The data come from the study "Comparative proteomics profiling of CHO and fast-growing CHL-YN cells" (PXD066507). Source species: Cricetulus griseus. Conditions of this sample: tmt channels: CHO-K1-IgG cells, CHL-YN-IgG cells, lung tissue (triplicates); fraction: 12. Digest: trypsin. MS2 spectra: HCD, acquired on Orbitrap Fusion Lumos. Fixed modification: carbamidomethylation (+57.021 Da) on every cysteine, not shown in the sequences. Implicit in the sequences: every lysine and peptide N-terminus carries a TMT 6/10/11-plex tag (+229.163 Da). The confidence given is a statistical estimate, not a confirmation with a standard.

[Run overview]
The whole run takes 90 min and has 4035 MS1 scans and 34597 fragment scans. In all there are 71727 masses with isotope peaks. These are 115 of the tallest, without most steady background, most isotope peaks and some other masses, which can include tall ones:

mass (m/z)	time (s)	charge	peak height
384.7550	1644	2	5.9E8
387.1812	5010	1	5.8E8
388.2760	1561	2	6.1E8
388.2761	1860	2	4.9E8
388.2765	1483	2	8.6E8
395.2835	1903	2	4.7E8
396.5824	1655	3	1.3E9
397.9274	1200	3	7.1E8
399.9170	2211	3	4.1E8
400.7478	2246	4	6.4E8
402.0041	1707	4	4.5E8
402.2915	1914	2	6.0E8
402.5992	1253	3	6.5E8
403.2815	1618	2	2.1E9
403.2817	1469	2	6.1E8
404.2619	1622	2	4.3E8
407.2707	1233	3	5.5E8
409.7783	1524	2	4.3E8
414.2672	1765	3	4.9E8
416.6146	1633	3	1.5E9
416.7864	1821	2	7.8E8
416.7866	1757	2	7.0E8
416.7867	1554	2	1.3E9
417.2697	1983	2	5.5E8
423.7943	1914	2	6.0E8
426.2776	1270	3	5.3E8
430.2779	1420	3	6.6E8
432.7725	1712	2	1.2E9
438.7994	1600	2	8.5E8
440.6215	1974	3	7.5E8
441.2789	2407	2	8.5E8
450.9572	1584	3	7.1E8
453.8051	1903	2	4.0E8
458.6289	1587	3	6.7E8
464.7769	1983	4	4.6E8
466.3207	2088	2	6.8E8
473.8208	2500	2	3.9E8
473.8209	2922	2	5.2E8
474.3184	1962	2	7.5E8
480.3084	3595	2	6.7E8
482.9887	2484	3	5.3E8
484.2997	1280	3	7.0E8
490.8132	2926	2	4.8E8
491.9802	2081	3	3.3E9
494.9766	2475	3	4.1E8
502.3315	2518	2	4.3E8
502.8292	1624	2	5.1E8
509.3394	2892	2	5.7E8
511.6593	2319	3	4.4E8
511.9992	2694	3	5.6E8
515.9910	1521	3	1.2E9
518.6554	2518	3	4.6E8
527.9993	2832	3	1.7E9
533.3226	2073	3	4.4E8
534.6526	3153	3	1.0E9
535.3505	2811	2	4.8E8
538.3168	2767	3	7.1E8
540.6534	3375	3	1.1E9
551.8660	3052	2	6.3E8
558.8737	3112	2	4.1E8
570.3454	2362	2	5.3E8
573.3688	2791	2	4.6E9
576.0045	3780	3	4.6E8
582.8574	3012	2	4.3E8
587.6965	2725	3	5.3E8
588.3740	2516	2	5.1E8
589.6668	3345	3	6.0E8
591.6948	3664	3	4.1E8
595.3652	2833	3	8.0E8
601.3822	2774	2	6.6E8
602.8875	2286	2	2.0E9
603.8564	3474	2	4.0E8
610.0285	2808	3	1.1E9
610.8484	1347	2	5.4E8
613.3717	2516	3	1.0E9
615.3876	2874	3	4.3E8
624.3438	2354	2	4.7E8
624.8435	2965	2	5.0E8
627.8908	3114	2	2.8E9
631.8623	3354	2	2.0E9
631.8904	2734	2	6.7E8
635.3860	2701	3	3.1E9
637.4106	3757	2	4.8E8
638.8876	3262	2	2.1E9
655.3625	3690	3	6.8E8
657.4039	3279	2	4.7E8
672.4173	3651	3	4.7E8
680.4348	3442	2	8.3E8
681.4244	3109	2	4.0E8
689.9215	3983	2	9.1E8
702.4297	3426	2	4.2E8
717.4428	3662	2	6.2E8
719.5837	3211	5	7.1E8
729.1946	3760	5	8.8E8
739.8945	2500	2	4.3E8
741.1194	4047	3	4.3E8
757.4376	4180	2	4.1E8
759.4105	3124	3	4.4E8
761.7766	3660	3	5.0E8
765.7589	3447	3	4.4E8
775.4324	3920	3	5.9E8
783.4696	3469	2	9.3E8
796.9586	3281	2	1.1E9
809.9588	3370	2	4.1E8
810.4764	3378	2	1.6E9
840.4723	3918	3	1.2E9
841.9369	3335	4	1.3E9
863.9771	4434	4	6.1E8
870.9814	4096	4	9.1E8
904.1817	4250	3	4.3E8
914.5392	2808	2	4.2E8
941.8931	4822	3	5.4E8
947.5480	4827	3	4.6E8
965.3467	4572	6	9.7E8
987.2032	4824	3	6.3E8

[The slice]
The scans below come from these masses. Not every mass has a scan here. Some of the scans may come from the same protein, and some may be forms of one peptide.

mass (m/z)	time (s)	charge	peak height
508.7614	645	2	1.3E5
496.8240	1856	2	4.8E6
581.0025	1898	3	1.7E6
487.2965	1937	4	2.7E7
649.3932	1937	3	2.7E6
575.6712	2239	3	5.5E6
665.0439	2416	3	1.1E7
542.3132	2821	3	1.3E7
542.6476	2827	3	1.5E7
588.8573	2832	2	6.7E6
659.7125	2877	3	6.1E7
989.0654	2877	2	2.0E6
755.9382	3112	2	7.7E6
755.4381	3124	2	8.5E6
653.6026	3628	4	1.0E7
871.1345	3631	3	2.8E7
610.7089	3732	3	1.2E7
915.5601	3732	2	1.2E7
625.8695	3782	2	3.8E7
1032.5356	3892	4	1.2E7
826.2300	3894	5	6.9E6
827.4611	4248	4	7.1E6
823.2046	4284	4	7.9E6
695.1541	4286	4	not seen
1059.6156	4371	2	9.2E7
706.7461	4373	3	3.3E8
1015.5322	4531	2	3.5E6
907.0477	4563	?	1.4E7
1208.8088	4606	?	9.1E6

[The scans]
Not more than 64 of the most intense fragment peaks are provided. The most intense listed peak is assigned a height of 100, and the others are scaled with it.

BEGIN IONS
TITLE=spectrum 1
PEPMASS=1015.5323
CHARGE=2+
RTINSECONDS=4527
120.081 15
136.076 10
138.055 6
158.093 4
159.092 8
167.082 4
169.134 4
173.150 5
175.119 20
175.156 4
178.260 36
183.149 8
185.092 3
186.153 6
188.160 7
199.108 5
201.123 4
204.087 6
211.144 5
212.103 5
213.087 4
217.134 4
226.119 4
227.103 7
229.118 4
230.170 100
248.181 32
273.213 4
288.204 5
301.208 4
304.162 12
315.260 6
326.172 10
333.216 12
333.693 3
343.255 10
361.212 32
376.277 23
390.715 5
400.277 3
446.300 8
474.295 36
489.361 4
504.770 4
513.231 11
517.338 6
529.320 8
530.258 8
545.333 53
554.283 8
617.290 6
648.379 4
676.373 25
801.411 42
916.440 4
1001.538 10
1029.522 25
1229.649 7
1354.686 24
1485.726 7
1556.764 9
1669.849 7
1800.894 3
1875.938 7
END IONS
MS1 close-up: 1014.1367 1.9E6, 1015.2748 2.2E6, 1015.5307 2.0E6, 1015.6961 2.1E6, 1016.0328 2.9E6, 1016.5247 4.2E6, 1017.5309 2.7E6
Ions assigned: [(175.12, "y1 +R"), (304.16, "y2 +E"), (530.26, "y4 +PE"), (617.29, "y5 +S"), (801.41, "y7 +AL"), (916.44, "y8 +D"), (1029.52, "y9 +L"), (1354.69, "y12 +PLD"), (1485.73, "y13 +M"), (1556.76, "y14 +A"), (1669.85, "y15 +L"), (361.21, "b1 +M"), (474.30, "b2 +L"), (545.33, "b3 +A"), (676.37, "b4 +M"), (1001.54, "b7 +PLD"), (1229.65, "b9 +LD"), (158.09, "y1-NH3"), (513.23, "y4-NH3"), (333.22, "a1"), (446.30, "a2"), (517.34, "a3"), (648.38, "a4"), (167.08, "int(SP-H2O)"), (183.15, "int(PL-CO)"), (185.09, "int(SP)"), (199.11, "int(PE-CO)"), (201.12, "int(LS)"), (211.14, "int(PL)"), (227.10, "int(PE)"), (229.12, "int(LD)"), (326.17, "int(PLD)"), (554.28, "int(PLDLD)"), (230.17, "tag ion")]
Candidates:
1. MLAMPLDLDALSPEER - confident, 99%
Protein: Mitochondrial ribosomal protein L55 (A0A8C2MNJ9)

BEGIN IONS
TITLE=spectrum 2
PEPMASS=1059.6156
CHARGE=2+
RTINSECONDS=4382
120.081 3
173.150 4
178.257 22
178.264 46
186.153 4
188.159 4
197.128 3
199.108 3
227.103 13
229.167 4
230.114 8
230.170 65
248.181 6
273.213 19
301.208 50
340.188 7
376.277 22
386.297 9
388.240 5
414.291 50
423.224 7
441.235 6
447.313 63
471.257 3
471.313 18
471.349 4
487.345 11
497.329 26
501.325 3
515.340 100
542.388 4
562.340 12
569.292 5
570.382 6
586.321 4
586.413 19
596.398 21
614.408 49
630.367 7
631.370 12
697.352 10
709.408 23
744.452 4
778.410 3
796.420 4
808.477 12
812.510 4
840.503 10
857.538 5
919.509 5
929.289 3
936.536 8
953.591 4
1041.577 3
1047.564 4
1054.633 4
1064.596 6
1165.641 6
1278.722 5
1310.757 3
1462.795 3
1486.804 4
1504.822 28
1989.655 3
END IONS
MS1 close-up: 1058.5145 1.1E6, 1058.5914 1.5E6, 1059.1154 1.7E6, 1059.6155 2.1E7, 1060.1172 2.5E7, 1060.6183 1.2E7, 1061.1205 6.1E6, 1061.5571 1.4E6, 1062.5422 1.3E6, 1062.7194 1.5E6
Ions assigned: [(376.28, "y1 +K"), (447.31, "y2 +A"), (562.34, "y3 +D"), (709.41, "y4 +F"), (808.48, "y5 +V"), (936.54, "y6 +Q"), (1064.60, "y7 +Q"), (1165.64, "y8 +T"), (1278.72, "y9 +L"), (1504.82, "y11 +PE"), (301.21, "b1 +A"), (414.29, "b2 +L"), (515.34, "b3 +T"), (614.41, "b4 +V"), (840.50, "b6 +PE"), (953.59, "b7 +L"), (1054.63, "b8 +T"), (1310.76, "b10 +QQ"), (919.51, "y6-NH3"), (1047.56, "y7-NH3"), (1486.80, "y11-H2O"), (497.33, "b3-H2O"), (596.40, "b4-H2O"), (273.21, "a1"), (386.30, "a2"), (487.35, "a3"), (586.41, "a4"), (812.51, "a6"), (197.13, "int(VP)"), (199.11, "int(PE-CO)"), (227.10, "int(PE)"), (230.11, "int(TQ)"), (340.19, "int(PEL)"), (441.24, "int(PELT)"), (471.26, "int(LTQQ)"), (569.29, "int(PELTQ)"), (697.35, "int(PELTQQ)"), (120.08, "F immonium"), (230.17, "tag ion")]
Candidates:
1. ALTVPELTQQVFDAK - confident, 99%
Protein: Tubulin beta-5 chain (TUBB5, P69893)

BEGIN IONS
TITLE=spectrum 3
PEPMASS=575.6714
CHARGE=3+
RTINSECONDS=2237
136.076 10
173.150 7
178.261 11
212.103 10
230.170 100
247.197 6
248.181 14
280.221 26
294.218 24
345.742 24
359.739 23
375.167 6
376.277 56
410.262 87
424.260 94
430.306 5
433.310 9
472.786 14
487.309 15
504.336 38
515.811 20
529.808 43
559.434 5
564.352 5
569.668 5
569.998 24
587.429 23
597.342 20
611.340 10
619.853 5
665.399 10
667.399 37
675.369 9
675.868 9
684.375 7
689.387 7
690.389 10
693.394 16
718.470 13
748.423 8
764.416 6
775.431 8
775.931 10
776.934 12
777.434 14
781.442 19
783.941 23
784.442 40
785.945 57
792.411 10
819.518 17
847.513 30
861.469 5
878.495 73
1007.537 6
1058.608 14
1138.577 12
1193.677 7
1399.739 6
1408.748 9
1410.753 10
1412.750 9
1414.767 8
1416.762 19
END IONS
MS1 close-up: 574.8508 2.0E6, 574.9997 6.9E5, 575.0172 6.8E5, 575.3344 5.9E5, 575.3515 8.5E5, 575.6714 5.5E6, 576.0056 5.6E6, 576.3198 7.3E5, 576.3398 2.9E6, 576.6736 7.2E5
Ions assigned: [(376.28, "y1 +K"), (504.34, "y2 +Q"), (667.40, "y3 +Y"), (781.44, "y4 +N"), (878.50, "y5 +P"), (1007.54, "y6 +E"), (1138.58, "y7 +M"), (587.43, "b1 +K"), (294.22, "b1^2"), (718.47, "b2 +M"), (359.74, "b2^2"), (847.51, "b3 +E"), (424.26, "b3^2"), (472.79, "b4^2 +P"), (1058.61, "b5 +N"), (529.81, "b5^2"), (611.34, "b6^2 +Y"), (675.37, "b7^2 +Q"), (487.31, "y2-NH3"), (764.42, "y4-NH3"), (861.47, "y5-NH3"), (559.43, "a1"), (819.52, "a3"), (569.67, "precursor-H2O^3"), (570.00, "precursor-NH3^3"), (212.10, "int(PN)"), (375.17, "int(PNY)"), (136.08, "Y immonium"), (230.17, "tag ion"), (675.87, "b7^2+i")]
Candidates:
1. KMEPNYQK - confident, 99%
Protein: Elongator complex protein 1 (Elp1, G3H9F5)

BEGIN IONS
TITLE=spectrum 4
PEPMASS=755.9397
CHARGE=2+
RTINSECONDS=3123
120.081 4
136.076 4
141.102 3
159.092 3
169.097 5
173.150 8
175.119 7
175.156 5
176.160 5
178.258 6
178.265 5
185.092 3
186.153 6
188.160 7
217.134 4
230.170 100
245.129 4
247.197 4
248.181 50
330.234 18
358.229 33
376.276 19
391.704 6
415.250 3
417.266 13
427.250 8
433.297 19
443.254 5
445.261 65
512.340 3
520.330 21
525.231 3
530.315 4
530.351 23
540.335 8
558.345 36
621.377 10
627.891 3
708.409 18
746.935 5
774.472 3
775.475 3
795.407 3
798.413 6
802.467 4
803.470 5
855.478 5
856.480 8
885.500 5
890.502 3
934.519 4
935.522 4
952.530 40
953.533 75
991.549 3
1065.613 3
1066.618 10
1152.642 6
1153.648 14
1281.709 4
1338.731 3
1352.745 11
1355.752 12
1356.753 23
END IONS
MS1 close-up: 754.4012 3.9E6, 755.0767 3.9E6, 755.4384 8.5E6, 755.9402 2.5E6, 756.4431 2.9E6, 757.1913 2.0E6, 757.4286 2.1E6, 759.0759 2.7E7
Ions assigned: [(376.28, "y1 +K"), (433.30, "y2 +G"), (520.33, "y3 +S"), (621.38, "y4 +T"), (708.41, "y5 +S"), (855.48, "y6 +F"), (952.53, "y7 +P"), (1065.61, "y8 +L"), (1152.64, "y9 +S"), (358.23, "b1 +Q"), (445.26, "b2 +S"), (558.35, "b3 +L"), (802.47, "b5 +PF"), (934.52, "y7-H2O"), (427.25, "b2-H2O"), (540.34, "b3-H2O"), (330.23, "a1"), (417.27, "a2"), (530.35, "a3"), (774.47, "a5"), (217.13, "int(PF-CO)"), (245.13, "int(PF)"), (120.08, "F immonium"), (230.17, "tag ion"), (775.48, "a5+i"), (803.47, "b5+i"), (856.48, "y6+i"), (935.52, "y7-H2O+i"), (953.53, "y7+i"), (1066.62, "y8+i"), (1153.65, "y9+i")]
Candidates:
1. QSLPFSTSGK at M+1 - confident, 99%
Protein: Elongator complex protein 1 (Elp1, G3H9F5)

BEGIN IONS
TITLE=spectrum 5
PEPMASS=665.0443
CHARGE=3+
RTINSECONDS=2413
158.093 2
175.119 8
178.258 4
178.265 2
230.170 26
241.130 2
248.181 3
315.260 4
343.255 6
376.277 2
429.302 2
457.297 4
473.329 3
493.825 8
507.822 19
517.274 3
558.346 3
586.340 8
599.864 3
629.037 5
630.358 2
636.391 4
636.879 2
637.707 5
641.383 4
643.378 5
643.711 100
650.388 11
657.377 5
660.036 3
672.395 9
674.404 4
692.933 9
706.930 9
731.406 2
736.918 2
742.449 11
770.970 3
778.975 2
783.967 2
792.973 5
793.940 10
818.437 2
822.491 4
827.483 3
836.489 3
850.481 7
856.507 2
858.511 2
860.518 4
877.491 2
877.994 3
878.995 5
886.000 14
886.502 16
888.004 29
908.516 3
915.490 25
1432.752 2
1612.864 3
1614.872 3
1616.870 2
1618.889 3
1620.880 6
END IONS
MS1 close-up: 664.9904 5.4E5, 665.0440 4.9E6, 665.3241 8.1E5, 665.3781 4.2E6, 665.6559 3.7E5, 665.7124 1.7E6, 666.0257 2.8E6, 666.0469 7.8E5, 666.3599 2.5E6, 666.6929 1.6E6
Ions assigned: [(175.12, "y1 +R"), (343.26, "b1 +L"), (457.30, "b2 +N"), (586.34, "b3 +E"), (657.38, "b4 +A"), (507.82, "b5^2 +K"), (599.86, "b7^2 +PS"), (650.39, "b8^2 +T"), (706.93, "b9^2 +I"), (742.45, "b10^2 +A"), (792.97, "b11^2 +T"), (836.49, "b12^2 +S"), (158.09, "y1-NH3"), (517.27, "y5-CH4SO"), (630.36, "y6-CH4SO"), (731.41, "y7-CH4SO"), (818.44, "y8-CH4SO"), (915.49, "y9-CH4SO"), (641.38, "b8-H2O^2"), (783.97, "b11-H2O^2"), (827.48, "b12-H2O^2"), (315.26, "a1"), (429.30, "a2"), (558.35, "a3"), (643.71, "precursor-CH4SO^3"), (230.17, "tag ion")]
Candidates:
1. LNEAKPSTIATSM(ox)R - confident, 99%
Protein: Eukaryotic translation initiation factor 6 (Eif6, G3HAQ2)

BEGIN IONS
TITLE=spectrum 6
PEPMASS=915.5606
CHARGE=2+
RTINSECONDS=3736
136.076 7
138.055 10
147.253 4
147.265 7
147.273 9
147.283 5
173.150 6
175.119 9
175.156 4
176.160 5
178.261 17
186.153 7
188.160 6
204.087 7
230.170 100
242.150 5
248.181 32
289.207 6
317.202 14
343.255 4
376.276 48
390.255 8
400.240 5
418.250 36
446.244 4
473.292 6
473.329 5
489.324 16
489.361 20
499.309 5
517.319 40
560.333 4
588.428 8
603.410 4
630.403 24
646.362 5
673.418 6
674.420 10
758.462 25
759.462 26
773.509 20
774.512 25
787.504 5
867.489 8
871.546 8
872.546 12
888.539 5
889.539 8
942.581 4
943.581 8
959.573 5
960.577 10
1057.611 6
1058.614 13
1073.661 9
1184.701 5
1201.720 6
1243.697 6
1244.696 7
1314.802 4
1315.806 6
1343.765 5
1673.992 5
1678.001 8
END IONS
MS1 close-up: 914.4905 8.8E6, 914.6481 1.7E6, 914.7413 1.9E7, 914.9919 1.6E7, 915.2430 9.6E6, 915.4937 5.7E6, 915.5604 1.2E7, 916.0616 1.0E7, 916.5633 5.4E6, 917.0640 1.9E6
Ions assigned: [(376.28, "y1 +K"), (489.36, "y2 +L"), (588.43, "y3 +V"), (773.51, "y5 +GQ"), (888.54, "y6 +D"), (959.57, "y7 +A"), (317.20, "b1 +S"), (418.25, "b2 +T"), (517.32, "b3 +V"), (630.40, "b4 +I"), (758.46, "b5 +Q"), (871.55, "b6 +L"), (942.58, "b7 +A"), (1057.61, "b8 +D"), (400.24, "b2-H2O"), (499.31, "b3-H2O"), (289.21, "a1"), (390.26, "a2"), (489.32, "a3"), (230.17, "tag ion")]
Candidates:
1. STVIQLADGQVLK - confident, 99%
Protein: Elongator complex protein 1 (Elp1, G3H9F5)

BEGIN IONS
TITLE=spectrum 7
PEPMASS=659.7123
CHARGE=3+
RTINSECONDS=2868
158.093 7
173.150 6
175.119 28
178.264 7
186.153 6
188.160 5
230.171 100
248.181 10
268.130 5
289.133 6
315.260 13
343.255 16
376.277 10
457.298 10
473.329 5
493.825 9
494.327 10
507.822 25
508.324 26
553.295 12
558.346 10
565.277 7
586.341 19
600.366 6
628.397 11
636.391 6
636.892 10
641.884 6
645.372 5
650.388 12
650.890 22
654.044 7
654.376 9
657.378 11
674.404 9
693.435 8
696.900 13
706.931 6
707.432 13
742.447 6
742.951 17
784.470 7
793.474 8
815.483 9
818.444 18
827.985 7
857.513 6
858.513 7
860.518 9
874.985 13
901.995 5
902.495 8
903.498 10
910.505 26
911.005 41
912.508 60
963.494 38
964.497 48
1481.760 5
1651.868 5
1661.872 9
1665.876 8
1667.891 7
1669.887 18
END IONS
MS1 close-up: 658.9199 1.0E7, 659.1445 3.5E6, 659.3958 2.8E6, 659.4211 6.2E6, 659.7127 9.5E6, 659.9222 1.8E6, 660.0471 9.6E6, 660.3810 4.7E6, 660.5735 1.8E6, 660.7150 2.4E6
Compared with scan 5, the neutral mass is about 16.00 Da lighter. Recurring here: that scan's b2, b3, b4, b5^2, b8^2, b9^2, b10^2 and y1.
Ions assigned: [(175.12, "y1 +R"), (565.28, "y5"), (963.49, "y9"), (343.26, "b1 +L"), (457.30, "b2 +N"), (586.34, "b3 +E"), (657.38, "b4 +A"), (507.82, "b5^2 +K"), (650.39, "b8^2 +PST"), (706.93, "b9^2 +I"), (742.45, "b10^2 +A"), (158.09, "y1-NH3"), (289.13, "y2-NH3"), (315.26, "a1"), (558.35, "a3"), (230.17, "tag ion"), (508.32, "b5^2+i")]
Candidates:
1. LNEAKPSTIATSMR - confident, 99%
Protein: Eukaryotic translation initiation factor 6 (Eif6, G3HAQ2)

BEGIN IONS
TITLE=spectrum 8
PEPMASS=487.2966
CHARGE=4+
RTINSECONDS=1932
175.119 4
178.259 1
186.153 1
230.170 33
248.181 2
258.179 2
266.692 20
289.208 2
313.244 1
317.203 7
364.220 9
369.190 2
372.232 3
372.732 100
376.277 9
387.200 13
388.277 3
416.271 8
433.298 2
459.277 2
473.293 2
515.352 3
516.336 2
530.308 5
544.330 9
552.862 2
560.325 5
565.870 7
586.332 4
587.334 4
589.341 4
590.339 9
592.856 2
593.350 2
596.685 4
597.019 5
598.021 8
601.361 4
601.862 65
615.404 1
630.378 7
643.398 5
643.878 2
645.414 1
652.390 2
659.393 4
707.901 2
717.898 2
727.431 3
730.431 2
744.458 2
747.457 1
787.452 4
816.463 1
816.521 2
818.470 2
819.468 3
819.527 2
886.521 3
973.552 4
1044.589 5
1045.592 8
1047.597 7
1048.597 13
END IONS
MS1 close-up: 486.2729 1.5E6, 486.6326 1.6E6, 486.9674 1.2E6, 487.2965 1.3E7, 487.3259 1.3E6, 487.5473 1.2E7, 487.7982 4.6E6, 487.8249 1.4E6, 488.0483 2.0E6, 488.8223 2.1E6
Ions assigned: [(376.28, "y1 +K"), (266.69, "y2^2 +R"), (744.46, "y4 +PD"), (372.73, "y4^2"), (652.39, "y7^2 +SKD"), (317.20, "b1 +S"), (416.27, "b2 +V"), (544.33, "b3 +Q"), (643.40, "b4 +V"), (730.43, "b5 +S"), (601.86, "b7^2 +KD"), (707.90, "b9^2 +PD"), (515.35, "y2-NH3"), (258.18, "y2-NH3^2"), (630.38, "y3-NH3"), (727.43, "y4-NH3"), (364.22, "y4-NH3^2"), (643.88, "y7-NH3^2"), (592.86, "b7-H2O^2"), (593.35, "b7-NH3^2"), (289.21, "a1"), (388.28, "a2"), (516.34, "a3"), (615.40, "a4"), (369.19, "int(PDR)"), (473.29, "int(KD)"), (560.33, "int(SKD)"), (659.39, "int(VSKD)"), (230.17, "tag ion")]
Candidates:
1. SVQVSKDPDRK - confident, 99%
Protein: Elongator complex protein 1 (Elp1, G3H9F5)

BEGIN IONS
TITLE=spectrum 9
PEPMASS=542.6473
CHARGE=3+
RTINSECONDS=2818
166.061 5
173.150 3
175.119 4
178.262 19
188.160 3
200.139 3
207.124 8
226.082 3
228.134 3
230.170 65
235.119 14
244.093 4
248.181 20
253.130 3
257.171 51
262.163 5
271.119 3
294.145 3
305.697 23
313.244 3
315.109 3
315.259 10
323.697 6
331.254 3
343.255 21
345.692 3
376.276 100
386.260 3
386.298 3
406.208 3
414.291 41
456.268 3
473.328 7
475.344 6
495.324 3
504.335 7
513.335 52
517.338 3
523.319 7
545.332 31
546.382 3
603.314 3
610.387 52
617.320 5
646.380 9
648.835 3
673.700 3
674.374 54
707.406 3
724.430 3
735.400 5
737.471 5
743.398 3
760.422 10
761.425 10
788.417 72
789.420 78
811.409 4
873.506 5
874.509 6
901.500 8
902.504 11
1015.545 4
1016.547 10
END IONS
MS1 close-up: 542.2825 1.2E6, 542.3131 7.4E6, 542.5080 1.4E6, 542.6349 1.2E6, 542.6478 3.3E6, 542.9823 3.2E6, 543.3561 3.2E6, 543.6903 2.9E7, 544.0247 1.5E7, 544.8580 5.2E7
Ions assigned: [(376.28, "y1 +K"), (513.34, "y2 +H"), (257.17, "y2^2"), (610.39, "y3 +P"), (305.70, "y3^2"), (724.43, "y4 +N"), (343.26, "b1 +I"), (414.29, "b2 +A"), (545.33, "b3 +M"), (674.37, "b4 +E"), (788.42, "b5 +N"), (901.50, "b6 +I"), (1015.55, "b7 +N"), (495.32, "y2-H2O"), (707.41, "y4-NH3"), (315.26, "a1"), (386.30, "a2"), (517.34, "a3"), (646.38, "a4"), (760.42, "a5"), (873.51, "a6"), (200.14, "int(NI-CO)"), (207.12, "int(PH-CO)"), (226.08, "int(EN-H2O)"), (228.13, "int(NI)"), (235.12, "int(PH)"), (244.09, "int(EN)"), (230.17, "tag ion"), (761.43, "a5+i"), (789.42, "b5+i"), (874.51, "a6+i"), (902.50, "b6+i"), (1016.55, "b7+i")]
Candidates:
1. IAMENINPHK at M+1 - confident, 99%
Protein: Elongator complex protein 1 (Elp1, G3H9F5)

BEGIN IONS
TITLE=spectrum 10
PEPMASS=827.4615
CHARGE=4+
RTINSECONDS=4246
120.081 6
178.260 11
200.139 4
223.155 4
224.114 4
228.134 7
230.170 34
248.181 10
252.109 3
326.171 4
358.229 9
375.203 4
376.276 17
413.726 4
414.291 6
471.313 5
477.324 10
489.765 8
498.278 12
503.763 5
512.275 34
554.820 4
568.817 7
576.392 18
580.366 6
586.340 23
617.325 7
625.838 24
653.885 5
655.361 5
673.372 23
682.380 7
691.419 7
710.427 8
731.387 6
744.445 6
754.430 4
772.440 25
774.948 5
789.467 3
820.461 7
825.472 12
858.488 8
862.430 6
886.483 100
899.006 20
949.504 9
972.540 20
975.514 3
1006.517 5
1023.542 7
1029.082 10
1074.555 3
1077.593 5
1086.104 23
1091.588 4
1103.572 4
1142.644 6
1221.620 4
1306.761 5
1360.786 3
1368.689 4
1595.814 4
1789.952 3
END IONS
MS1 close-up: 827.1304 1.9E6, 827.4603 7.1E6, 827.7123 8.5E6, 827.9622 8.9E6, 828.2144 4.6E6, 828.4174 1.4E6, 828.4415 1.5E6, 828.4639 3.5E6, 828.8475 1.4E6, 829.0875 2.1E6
Ions assigned: [(376.28, "y1 +K"), (477.32, "y2 +T"), (576.39, "y3 +V"), (691.42, "y4 +D"), (820.46, "y5 +E"), (949.50, "y6 +E"), (1306.76, "y7 +K"), (653.89, "y7^2"), (710.43, "y8^2 +L"), (774.95, "y9^2 +E"), (825.47, "y10^2 +T"), (899.01, "y11^2 +F"), (972.54, "y12^2 +F"), (1029.08, "y13^2 +L"), (1086.10, "y14^2 +N"), (1142.64, "y15^2 +I"), (358.23, "b1 +Q"), (471.31, "b2 +I"), (586.34, "b3 +D"), (673.37, "b4 +S"), (772.44, "b5 +V"), (886.48, "b6 +N"), (1023.54, "b7 +H"), (512.28, "b7^2"), (568.82, "b8^2 +I"), (625.84, "b9^2 +N"), (682.38, "b10^2 +L"), (1077.59, "y14-NH3^2"), (655.36, "b4-H2O"), (754.43, "b5-H2O"), (1006.52, "b7-NH3"), (503.76, "b7-NH3^2"), (617.33, "b9-NH3^2"), (744.45, "a5"), (858.49, "a6"), (200.14, "int(IN-CO)"), (224.11, "int(NH-CO)"), (228.13, "int(IN)"), (252.11, "int(NH)"), (375.20, "int(NLF)"), (120.08, "F immonium"), (230.17, "tag ion")]
Candidates:
1. QIDSVNHINLFFTELKEEDVTK - confident, 99%
Protein: Elongator complex protein 1 (Elp1, G3H9F5)

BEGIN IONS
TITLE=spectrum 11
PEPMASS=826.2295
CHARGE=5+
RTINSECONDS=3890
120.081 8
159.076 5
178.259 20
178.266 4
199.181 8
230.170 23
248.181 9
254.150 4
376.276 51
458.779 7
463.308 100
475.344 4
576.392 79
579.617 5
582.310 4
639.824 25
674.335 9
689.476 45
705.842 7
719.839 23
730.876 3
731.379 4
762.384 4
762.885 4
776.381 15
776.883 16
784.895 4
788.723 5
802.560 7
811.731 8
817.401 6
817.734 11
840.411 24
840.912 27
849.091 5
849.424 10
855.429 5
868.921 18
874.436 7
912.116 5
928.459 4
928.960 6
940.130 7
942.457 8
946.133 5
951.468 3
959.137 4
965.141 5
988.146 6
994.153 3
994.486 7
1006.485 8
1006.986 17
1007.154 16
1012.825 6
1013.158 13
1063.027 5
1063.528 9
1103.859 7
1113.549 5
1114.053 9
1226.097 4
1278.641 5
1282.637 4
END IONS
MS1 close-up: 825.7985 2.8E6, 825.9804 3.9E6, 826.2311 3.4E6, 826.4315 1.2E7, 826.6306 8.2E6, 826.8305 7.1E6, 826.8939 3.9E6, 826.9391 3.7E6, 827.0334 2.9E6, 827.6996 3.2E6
Ions assigned: [(376.28, "y1 +K"), (463.31, "y2 +S"), (576.39, "y3 +I"), (689.48, "y4 +L"), (802.56, "y5 +L"), (458.78, "b4^2"), (582.31, "b6^2 +SC"), (1278.64, "b7 +D"), (639.82, "b7^2"), (719.84, "b8^2 +C"), (776.38, "b9^2 +L"), (840.41, "b10^2 +Q"), (868.92, "b11^2 +G"), (942.46, "b12^2 +F"), (1006.49, "b13^2 +Q"), (1063.03, "b14^2 +L"), (1113.55, "b15^2 +T"), (817.40, "b17^3 +HS"), (912.12, "b21^3"), (1012.83, "b25^3"), (159.08, "int(GT)"), (120.08, "F immonium"), (230.17, "tag ion"), (776.88, "b9^2+i"), (817.73, "b17^3+i"), (840.91, "b10^2+i"), (1006.99, "b13^2+i"), (1013.16, "b25^3+i"), (1063.53, "b14^2+i"), (1114.05, "b15^2+i")]
Candidates:
1. KEAESCDCLQGFQLTHSLGGGTGSGMGTLLISK - confident, 99%
Protein: Tubulin beta-5 chain (TUBB5, P69893)

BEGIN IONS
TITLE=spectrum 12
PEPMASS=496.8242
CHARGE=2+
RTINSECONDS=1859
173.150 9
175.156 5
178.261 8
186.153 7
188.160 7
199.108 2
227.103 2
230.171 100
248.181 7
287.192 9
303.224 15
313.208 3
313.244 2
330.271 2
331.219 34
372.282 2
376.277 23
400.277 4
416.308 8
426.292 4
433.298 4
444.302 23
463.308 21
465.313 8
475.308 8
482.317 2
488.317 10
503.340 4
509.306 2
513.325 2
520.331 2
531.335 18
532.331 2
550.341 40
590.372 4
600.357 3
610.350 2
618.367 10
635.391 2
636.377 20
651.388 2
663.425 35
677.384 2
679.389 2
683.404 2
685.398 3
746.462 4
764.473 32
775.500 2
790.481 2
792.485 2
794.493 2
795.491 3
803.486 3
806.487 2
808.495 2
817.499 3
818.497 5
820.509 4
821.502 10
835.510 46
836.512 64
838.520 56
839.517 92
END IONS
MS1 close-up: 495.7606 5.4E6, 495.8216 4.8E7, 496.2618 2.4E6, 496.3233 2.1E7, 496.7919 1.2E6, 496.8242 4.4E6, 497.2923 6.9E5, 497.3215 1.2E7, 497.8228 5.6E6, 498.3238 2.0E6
Ions assigned: -
Candidates: no peptide assigned

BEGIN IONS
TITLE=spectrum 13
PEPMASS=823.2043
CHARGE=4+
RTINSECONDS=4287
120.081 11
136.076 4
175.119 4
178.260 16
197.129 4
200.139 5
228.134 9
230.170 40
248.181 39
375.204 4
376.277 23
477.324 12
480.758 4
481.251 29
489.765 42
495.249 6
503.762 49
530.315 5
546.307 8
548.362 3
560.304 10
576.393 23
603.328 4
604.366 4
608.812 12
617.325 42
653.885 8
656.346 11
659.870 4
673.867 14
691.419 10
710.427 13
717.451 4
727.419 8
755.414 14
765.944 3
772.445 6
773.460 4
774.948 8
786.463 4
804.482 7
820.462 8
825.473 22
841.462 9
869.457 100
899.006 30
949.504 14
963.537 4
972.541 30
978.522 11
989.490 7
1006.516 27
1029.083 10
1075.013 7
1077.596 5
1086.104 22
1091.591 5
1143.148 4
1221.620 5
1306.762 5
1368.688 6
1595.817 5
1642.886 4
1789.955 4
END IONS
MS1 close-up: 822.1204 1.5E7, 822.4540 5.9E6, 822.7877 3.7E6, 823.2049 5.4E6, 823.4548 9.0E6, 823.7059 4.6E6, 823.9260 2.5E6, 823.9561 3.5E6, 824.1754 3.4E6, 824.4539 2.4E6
Ions assigned: [(376.28, "y1 +K"), (477.32, "y2 +T"), (576.39, "y3 +V"), (691.42, "y4 +D"), (820.46, "y5 +E"), (949.50, "y6 +E"), (1306.76, "y7 +K"), (653.89, "y7^2"), (710.43, "y8^2 +L"), (774.95, "y9^2 +E"), (825.47, "y10^2 +T"), (899.01, "y11^2 +F"), (972.54, "y12^2 +F"), (1029.08, "y13^2 +L"), (1086.10, "y14^2 +N"), (656.35, "b4"), (755.41, "b5 +V"), (869.46, "b6 +N"), (1006.52, "b7 +H"), (503.76, "b7^2"), (560.30, "b8^2 +I"), (617.33, "b9^2 +N"), (673.87, "b10^2 +L"), (765.94, "y9-H2O^2"), (963.54, "y12-H2O^2"), (1077.60, "y14-NH3^2"), (989.49, "b7-NH3"), (495.25, "b7-NH3^2"), (608.81, "b9-NH3^2"), (727.42, "a5"), (841.46, "a6"), (978.52, "a7"), (200.14, "int(IN-CO)"), (228.13, "int(IN)"), (375.20, "int(NLF)"), (120.08, "F immonium"), (230.17, "tag ion")]
Candidates:
1. Q(-nh3)IDSVNHINLFFTELKEEDVTK - unlikely, 35%
2. QIDSVN(-nh3)HINLFFTELKEEDVTK - unlikely, 35%
The doubt is over which residue is modified.
Protein: Elongator complex protein 1 (Elp1, G3H9F5), if the peptide is right

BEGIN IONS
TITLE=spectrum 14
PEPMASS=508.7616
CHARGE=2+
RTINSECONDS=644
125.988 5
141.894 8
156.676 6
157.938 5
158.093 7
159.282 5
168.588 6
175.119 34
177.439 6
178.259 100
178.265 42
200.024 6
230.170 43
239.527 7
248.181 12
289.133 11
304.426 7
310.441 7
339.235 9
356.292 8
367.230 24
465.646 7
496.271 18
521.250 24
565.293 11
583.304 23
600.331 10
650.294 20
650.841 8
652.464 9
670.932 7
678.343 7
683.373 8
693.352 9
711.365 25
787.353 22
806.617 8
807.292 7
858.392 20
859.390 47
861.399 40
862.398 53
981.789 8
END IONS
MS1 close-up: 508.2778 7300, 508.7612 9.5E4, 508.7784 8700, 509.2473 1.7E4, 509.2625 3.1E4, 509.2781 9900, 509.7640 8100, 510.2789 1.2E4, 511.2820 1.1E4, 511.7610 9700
Ions assigned: -
Candidates: none found

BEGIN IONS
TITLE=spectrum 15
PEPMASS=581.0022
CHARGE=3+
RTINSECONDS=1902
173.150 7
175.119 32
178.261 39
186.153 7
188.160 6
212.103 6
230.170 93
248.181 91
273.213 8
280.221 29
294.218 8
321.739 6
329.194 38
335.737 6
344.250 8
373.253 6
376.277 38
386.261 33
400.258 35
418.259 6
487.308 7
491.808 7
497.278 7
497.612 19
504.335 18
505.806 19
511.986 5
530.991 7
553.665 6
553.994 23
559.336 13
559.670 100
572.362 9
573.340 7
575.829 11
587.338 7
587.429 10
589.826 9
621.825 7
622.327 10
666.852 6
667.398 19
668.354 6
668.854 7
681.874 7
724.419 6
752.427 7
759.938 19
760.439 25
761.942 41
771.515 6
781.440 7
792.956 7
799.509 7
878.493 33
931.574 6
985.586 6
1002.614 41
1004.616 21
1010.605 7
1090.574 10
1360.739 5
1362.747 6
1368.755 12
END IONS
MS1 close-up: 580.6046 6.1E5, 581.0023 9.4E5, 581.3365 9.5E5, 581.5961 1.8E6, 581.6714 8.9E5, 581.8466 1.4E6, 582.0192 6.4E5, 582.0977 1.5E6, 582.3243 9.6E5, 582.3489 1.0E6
Relative to scan 3, this peptide measures about 15.99 Da heavier. The peaks in common include scan 3's b1, b1^2, y1, y2, y3, y4 and y5.
Ions assigned: [(376.28, "y1 +K"), (504.34, "y2 +Q"), (667.40, "y3 +Y"), (781.44, "y4 +N"), (878.49, "y5 +P"), (587.43, "b1 +K"), (294.22, "b1^2"), (487.31, "y2-NH3"), (1090.57, "y7-CH4SO"), (799.51, "b3-CH4SO"), (1010.61, "b5-CH4SO"), (559.67, "precursor-CH4SO^3"), (230.17, "tag ion")]
Candidates:
1. KM(ox)EPNYQK - probable, 90%
Protein: Elongator complex protein 1 (Elp1, G3H9F5)

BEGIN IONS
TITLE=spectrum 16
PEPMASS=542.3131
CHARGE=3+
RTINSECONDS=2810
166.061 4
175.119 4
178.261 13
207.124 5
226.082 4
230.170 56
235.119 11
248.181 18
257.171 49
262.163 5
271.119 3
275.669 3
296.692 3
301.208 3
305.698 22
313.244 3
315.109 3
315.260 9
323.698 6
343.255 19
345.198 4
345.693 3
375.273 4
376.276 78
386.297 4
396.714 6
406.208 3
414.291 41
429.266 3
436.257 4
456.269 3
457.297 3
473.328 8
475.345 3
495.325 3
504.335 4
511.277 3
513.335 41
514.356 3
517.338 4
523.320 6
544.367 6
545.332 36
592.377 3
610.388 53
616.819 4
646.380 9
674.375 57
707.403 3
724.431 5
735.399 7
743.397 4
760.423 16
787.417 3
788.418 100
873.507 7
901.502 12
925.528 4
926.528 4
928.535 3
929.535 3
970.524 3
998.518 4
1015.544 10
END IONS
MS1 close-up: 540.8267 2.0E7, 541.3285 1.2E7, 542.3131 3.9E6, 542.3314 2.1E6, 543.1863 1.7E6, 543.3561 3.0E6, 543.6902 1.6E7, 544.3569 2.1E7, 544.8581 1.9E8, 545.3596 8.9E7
Ions assigned: [(376.28, "y1 +K"), (513.34, "y2 +H"), (257.17, "y2^2"), (610.39, "y3 +P"), (305.70, "y3^2"), (724.43, "y4 +N"), (343.26, "b1 +I"), (414.29, "b2 +A"), (545.33, "b3 +M"), (674.38, "b4 +E"), (788.42, "b5 +N"), (901.50, "b6 +I"), (1015.54, "b7 +N"), (495.33, "y2-H2O"), (592.38, "y3-H2O"), (707.40, "y4-NH3"), (998.52, "b7-NH3"), (616.82, "b9-NH3^2"), (315.26, "a1"), (386.30, "a2"), (517.34, "a3"), (646.38, "a4"), (760.42, "a5"), (873.51, "a6"), (207.12, "int(PH-CO)"), (235.12, "int(PH)"), (230.17, "tag ion")]
Candidates:
1. IAMENINPHK - confident, 99%
Protein: Elongator complex protein 1 (Elp1, G3H9F5)

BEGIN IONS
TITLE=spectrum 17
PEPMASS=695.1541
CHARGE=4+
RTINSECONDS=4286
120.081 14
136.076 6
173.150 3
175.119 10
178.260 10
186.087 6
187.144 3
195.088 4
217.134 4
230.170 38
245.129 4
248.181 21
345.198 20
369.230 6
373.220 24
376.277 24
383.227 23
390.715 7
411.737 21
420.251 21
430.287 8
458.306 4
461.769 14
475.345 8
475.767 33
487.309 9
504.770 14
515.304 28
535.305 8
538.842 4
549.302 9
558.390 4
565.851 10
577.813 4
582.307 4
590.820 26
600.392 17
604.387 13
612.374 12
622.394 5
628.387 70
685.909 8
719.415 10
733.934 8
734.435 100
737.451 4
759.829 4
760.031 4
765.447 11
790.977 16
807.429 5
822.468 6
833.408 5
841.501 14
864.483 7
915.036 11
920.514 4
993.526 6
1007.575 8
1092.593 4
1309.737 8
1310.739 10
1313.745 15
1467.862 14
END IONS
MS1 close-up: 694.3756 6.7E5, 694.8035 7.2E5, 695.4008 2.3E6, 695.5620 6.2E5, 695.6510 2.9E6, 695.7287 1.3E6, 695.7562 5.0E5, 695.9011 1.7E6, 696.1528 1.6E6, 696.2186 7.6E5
Ions assigned: [(376.28, "y1 +K"), (475.35, "y2 +V"), (604.39, "y3 +E"), (719.42, "y4 +D"), (538.84, "y5^2 +K"), (612.37, "y6^2 +F"), (685.91, "y7^2 +F"), (1467.86, "y8 +P"), (734.44, "y8^2"), (790.98, "y9^2 +L"), (841.50, "y10^2 +T"), (915.04, "y11^2 +F"), (1007.58, "y13^2 +GQ"), (1310.74, "b10"), (383.23, "b2-H2O"), (590.82, "b9-NH3^2"), (864.48, "int(PFFKD)"), (993.53, "int(PFFKDE)"), (120.08, "F immonium"), (230.17, "tag ion")]
Candidates:
1. NGLLHGQFTLPFFKDEVK - confident, 99%
Protein: Elongator complex protein 1 (Elp1, G3H9F5)

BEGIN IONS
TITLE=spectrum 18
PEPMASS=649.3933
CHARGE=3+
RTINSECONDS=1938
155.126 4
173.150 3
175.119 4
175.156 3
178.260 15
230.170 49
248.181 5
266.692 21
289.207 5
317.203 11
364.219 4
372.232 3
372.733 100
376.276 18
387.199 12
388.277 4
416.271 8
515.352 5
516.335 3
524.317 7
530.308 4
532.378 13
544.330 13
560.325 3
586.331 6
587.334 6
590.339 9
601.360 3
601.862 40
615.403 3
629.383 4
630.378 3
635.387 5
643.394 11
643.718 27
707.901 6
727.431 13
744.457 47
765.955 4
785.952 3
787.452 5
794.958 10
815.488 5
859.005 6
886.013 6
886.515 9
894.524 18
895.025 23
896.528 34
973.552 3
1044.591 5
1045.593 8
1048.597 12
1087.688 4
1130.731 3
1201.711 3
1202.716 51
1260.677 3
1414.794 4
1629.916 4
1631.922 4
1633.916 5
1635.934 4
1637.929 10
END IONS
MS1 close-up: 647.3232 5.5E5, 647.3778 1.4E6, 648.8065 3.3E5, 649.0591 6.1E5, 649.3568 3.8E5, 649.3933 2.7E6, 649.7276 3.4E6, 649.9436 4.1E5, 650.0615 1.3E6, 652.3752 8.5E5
Same neutral mass as scan 8, at another charge and at about the same time. Shared peaks include scan 8's b3, b4, b7^2, b9^2, y1, y2^2, y4 and y4^2.
Ions assigned: [(376.28, "y1 +K"), (532.38, "y2 +R"), (266.69, "y2^2"), (744.46, "y4 +PD"), (372.73, "y4^2"), (765.96, "y9^2"), (815.49, "y10^2 +V"), (317.20, "b1 +S"), (416.27, "b2 +V"), (544.33, "b3 +Q"), (643.39, "b4 +V"), (1087.69, "b6 +SK"), (1202.72, "b7 +D"), (601.86, "b7^2"), (1414.79, "b9 +PD"), (707.90, "b9^2"), (785.95, "b10^2 +R"), (515.35, "y2-NH3"), (630.38, "y3-NH3"), (727.43, "y4-NH3"), (364.22, "y4-NH3^2"), (289.21, "a1"), (388.28, "a2"), (516.34, "a3"), (615.40, "a4"), (643.72, "precursor-NH3^3"), (560.33, "int(SKD)"), (230.17, "tag ion")]
Candidates:
1. SVQVSKDPDRK - confident, 99%
Protein: Elongator complex protein 1 (Elp1, G3H9F5)

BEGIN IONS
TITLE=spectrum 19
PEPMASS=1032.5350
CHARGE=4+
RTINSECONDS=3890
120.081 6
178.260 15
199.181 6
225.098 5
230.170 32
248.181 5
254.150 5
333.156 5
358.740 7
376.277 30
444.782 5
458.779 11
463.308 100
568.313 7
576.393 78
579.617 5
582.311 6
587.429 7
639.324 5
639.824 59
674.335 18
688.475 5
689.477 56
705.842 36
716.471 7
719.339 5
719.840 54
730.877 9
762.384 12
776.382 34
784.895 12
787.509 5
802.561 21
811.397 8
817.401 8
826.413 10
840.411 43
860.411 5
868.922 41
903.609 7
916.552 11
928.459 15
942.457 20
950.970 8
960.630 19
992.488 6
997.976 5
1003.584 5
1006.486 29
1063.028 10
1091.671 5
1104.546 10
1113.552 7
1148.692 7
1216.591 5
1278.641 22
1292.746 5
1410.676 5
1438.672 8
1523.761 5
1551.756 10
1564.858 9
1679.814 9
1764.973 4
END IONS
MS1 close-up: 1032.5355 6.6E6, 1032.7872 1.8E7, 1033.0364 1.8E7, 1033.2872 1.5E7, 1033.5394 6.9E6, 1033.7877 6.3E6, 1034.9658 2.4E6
The same neutral mass as scan 11, at another charge and at about the same time. Recurring here: that scan's b14^2, b15^2, b17^3, y1, y2, y3, y4 and y5.
Ions assigned: [(376.28, "y1 +K"), (463.31, "y2 +S"), (576.39, "y3 +I"), (689.48, "y4 +L"), (802.56, "y5 +L"), (903.61, "y6 +T"), (960.63, "y7 +G"), (1091.67, "y8 +M"), (1148.69, "y9 +G"), (1292.75, "y11 +GS"), (1564.86, "y15"), (1764.97, "y17 +SL"), (587.43, "b1 +K"), (716.47, "b2 +E"), (358.74, "b2^2"), (787.51, "b3 +A"), (916.55, "b4 +E"), (458.78, "b4^2"), (1003.58, "b5 +S"), (582.31, "b6^2 +C"), (1278.64, "b7 +D"), (639.82, "b7^2"), (1438.67, "b8 +C"), (719.84, "b8^2"), (1551.76, "b9 +L"), (776.38, "b9^2"), (1679.81, "b10 +Q"), (840.41, "b10^2"), (868.92, "b11^2 +G"), (942.46, "b12^2 +F"), (1006.49, "b13^2 +Q"), (1063.03, "b14^2 +L"), (1113.55, "b15^2 +T"), (817.40, "b17^3 +HS"), (860.41, "b11-NH3^2"), (997.98, "b13-NH3^2"), (1104.55, "b15-H2O^2"), (1216.59, "b17-H2O^2"), (688.48, "a2"), (1410.68, "a8"), (1523.76, "a9"), (225.10, "int(HS)"), (333.16, "int(QGF)"), (120.08, "F immonium"), (230.17, "tag ion")]
Candidates:
1. KEAESCDCLQGFQLTHSLGGGTGSGMGTLLISK - confident, 99%
Protein: Tubulin beta-5 chain (TUBB5, P69893)

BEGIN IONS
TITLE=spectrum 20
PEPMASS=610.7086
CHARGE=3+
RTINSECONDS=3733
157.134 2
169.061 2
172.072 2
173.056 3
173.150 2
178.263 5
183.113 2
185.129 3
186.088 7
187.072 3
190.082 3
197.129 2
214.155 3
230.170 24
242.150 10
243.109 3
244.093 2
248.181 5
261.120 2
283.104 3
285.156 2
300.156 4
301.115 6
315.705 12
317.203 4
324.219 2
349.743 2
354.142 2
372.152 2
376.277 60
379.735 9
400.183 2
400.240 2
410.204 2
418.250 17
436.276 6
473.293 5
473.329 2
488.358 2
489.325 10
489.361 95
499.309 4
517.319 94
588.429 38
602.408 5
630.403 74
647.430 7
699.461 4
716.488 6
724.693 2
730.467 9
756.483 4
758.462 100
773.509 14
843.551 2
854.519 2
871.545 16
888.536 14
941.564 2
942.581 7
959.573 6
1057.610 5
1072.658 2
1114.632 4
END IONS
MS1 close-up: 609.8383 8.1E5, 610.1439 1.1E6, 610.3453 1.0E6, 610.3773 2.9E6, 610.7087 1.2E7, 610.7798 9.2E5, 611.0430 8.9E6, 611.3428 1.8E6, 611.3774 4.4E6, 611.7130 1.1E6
Same neutral mass as scan 6, in a different charge state and at about the same time. Shared peaks include that scan's b7, b8, y1, y2, y3, y5, y6 and y7.
Ions assigned: [(376.28, "y1 +K"), (489.36, "y2 +L"), (588.43, "y3 +V"), (716.49, "y4 +Q"), (773.51, "y5 +G"), (888.54, "y6 +D"), (959.57, "y7 +A"), (1072.66, "y8 +L"), (317.20, "b1 +S"), (418.25, "b2 +T"), (517.32, "b3 +V"), (630.40, "b4 +I"), (758.46, "b5 +Q"), (871.55, "b6 +L"), (942.58, "b7 +A"), (1057.61, "b8 +D"), (1114.63, "b9 +G"), (699.46, "y4-NH3"), (756.48, "y5-NH3"), (941.56, "y7-H2O"), (400.24, "b2-H2O"), (499.31, "b3-H2O"), (854.52, "b6-NH3"), (489.33, "a3"), (602.41, "a4"), (730.47, "a5"), (843.55, "a6"), (157.13, "int(LA-CO)"), (173.06, "int(DG)"), (185.13, "int(LA)"), (186.09, "int(GQ)"), (187.07, "int(AD)"), (214.16, "int(IQ-CO)"), (242.15, "int(IQ)"), (244.09, "int(ADG)"), (285.16, "int(GQV)"), (300.16, "int(LAD)"), (301.12, "int(DGQ)"), (372.15, "int(ADGQ)"), (400.18, "int(DGQV)"), (230.17, "tag ion")]
Candidates:
1. STVIQLADGQVLK - confident, 99%
Protein: Elongator complex protein 1 (Elp1, G3H9F5)

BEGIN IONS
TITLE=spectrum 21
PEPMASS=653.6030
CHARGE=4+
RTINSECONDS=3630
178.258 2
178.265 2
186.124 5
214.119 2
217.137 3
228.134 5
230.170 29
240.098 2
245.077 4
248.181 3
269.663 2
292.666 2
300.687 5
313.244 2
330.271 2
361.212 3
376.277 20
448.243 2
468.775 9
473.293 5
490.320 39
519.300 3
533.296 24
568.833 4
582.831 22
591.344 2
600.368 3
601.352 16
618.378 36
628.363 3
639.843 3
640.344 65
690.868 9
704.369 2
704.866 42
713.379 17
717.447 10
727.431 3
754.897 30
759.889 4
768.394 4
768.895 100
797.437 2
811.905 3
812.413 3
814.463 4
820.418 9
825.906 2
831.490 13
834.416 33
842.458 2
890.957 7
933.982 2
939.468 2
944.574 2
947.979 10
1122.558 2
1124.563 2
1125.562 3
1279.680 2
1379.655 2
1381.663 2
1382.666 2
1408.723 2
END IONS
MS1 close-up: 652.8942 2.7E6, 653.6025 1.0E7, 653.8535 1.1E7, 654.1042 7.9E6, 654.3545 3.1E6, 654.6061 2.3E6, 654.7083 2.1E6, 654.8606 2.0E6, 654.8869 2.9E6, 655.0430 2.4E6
Ions assigned: [(376.28, "y1 +K"), (490.32, "y2 +N"), (618.38, "y3 +Q"), (717.45, "y4 +V"), (831.49, "y5 +N"), (944.57, "y6 +L"), (361.21, "b1 +M"), (448.24, "b2 +S"), (468.78, "b4^2 +MK"), (533.30, "b5^2 +E"), (582.83, "b6^2 +V"), (1279.68, "b7 +D"), (640.34, "b7^2"), (1408.72, "b8 +E"), (704.87, "b8^2"), (768.90, "b9^2 +Q"), (834.42, "b10^2 +M"), (890.96, "b11^2 +L"), (947.98, "b12^2 +N"), (473.29, "y2-NH3"), (600.37, "y3-H2O"), (601.35, "y3-NH3"), (814.46, "y5-NH3"), (759.89, "b9-H2O^2"), (825.91, "b10-NH3^2"), (939.47, "b12-NH3^2"), (186.12, "int(NV-CO)"), (214.12, "int(NV)"), (228.13, "int(LN)"), (245.08, "int(DE)"), (230.17, "tag ion")]
Candidates:
1. MSMKEVDEQMLNVQNK - confident, 99%
Protein: Tubulin beta-5 chain (TUBB5, P69893)

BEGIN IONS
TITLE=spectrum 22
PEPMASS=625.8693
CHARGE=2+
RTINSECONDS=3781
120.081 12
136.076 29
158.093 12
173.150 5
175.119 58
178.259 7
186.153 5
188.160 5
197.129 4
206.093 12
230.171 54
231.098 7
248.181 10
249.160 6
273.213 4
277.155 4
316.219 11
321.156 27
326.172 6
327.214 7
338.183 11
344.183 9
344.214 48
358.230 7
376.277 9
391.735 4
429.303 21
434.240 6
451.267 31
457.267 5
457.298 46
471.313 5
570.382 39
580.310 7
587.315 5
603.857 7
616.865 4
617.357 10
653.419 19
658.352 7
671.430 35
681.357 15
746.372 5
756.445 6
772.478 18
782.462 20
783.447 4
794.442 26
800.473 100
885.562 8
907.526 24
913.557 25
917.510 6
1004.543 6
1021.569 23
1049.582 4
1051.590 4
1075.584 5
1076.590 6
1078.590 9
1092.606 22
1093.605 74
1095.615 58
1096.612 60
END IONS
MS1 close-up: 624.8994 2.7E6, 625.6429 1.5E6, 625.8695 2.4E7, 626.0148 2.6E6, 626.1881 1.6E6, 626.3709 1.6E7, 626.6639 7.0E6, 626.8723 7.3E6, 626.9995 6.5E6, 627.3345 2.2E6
Ions assigned: [(175.12, "y1 +R"), (338.18, "y2 +Y"), (451.27, "y3 +I"), (580.31, "y4 +E"), (681.36, "y5 +T"), (794.44, "y6 +L"), (907.53, "y7 +I"), (344.21, "b1 +N"), (457.30, "b2 +I"), (570.38, "b3 +L"), (671.43, "b4 +T"), (800.47, "b5 +E"), (913.56, "b6 +I"), (158.09, "y1-NH3"), (321.16, "y2-NH3"), (434.24, "y3-NH3"), (653.42, "b4-H2O"), (782.46, "b5-H2O"), (783.45, "b5-NH3"), (316.22, "a1"), (429.30, "a2"), (772.48, "a5"), (885.56, "a6"), (616.87, "precursor-H2O^2"), (617.36, "precursor-NH3^2"), (231.10, "int(TE)"), (249.16, "int(IY-CO)"), (277.16, "int(IY)"), (326.17, "int(LTE-H2O)"), (344.18, "int(LTE)"), (457.27, "int(ILTE)"), (136.08, "Y immonium"), (230.17, "tag ion")]
Candidates:
1. NILTEIYR - confident, 99%
Protein: E3 ubiquitin-protein ligase MARCHF2 (H671_5g13701, A0A061I041)

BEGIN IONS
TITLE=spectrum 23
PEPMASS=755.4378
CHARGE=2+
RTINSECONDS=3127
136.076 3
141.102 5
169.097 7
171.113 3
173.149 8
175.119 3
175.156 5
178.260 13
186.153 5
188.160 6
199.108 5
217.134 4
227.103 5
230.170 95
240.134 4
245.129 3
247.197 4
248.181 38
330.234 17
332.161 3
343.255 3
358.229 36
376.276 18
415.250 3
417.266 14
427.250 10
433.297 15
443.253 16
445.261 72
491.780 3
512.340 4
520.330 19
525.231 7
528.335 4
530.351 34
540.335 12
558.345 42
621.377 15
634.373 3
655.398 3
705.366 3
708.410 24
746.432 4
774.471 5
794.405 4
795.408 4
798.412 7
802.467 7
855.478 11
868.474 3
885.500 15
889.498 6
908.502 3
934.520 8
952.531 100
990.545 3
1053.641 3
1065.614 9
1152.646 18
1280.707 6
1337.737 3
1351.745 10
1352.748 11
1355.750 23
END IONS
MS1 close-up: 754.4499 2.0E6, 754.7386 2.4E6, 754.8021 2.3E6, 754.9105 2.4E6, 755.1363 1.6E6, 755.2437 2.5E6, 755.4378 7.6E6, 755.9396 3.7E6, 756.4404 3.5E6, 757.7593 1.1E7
Ions assigned: [(376.28, "y1 +K"), (433.30, "y2 +G"), (520.33, "y3 +S"), (621.38, "y4 +T"), (708.41, "y5 +S"), (855.48, "y6 +F"), (952.53, "y7 +P"), (1065.61, "y8 +L"), (1152.65, "y9 +S"), (358.23, "b1 +Q"), (445.26, "b2 +S"), (558.35, "b3 +L"), (655.40, "b4 +P"), (802.47, "b5 +F"), (889.50, "b6 +S"), (990.55, "b7 +T"), (934.52, "y7-H2O"), (427.25, "b2-H2O"), (540.34, "b3-H2O"), (330.23, "a1"), (417.27, "a2"), (530.35, "a3"), (774.47, "a5"), (746.43, "precursor-H2O^2"), (217.13, "int(PF-CO)"), (245.13, "int(PF)"), (332.16, "int(PFS)"), (230.17, "tag ion")]
Candidates:
1. QSLPFSTSGK - confident, 99%
Protein: Elongator complex protein 1 (Elp1, G3H9F5)

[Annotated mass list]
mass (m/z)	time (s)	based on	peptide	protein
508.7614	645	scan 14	unassigned	-
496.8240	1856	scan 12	unassigned	-
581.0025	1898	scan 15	KM(ox)EPNYQK	Elp1
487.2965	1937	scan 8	SVQVSKDPDRK	Elp1
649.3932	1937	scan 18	SVQVSKDPDRK	Elp1
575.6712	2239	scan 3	KMEPNYQK	Elp1
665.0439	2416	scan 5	LNEAKPSTIATSM(ox)R	Eif6
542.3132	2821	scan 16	IAMENINPHK	Elp1
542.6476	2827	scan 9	IAMENINPHK at M+1	Elp1
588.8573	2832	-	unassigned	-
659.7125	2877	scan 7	LNEAKPSTIATSMR	Eif6
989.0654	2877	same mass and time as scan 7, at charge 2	LNEAKPSTIATSMR	Eif6
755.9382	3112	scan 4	QSLPFSTSGK at M+1	Elp1
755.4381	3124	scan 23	QSLPFSTSGK	Elp1
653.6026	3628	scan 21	MSMKEVDEQMLNVQNK	TUBB5
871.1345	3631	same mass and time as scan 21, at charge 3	MSMKEVDEQMLNVQNK	TUBB5
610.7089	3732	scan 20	STVIQLADGQVLK	Elp1
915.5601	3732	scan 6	STVIQLADGQVLK	Elp1
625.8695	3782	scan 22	NILTEIYR	E3 ubiquitin-protein ligase MARCHF2 (A0A061I041)
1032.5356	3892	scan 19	KEAESCDCLQGFQLTHSLGGGTGSGMGTLLISK	TUBB5
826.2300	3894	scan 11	KEAESCDCLQGFQLTHSLGGGTGSGMGTLLISK	TUBB5
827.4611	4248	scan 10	QIDSVNHINLFFTELKEEDVTK	Elp1
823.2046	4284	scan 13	Q(-nh3)IDSVNHINLFFTELKEEDVTK (only a guess)	Elp1, if the peptide is right
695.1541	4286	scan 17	NGLLHGQFTLPFFKDEVK	Elp1
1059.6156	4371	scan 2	ALTVPELTQQVFDAK	TUBB5
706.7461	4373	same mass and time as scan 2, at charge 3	ALTVPELTQQVFDAK	TUBB5
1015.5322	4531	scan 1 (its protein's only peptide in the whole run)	MLAMPLDLDALSPEER	Mitochondrial ribosomal protein L55 (A0A8C2MNJ9) (rests on one peptide)
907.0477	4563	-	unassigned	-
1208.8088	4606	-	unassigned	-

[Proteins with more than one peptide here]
- Scans 2, 11, 19 and 21: 3 peptides of Tubulin beta-5 chain (TUBB5, P69893). These scans cover residues 122-154, 283-297 and 321-336 of its 444 residues.
- Scans 3, 4, 6, 8, 9, 10, 15, 16, 17, 18, 20 and 23: 7 peptides of Elongator complex protein 1 (Elp1, G3H9F5). These scans cover residues 271-288, 334-343, 568-580, 773-794, 804-814, 825-834 and 926-933 of its 1331 residues. Scan 13 may belong here too.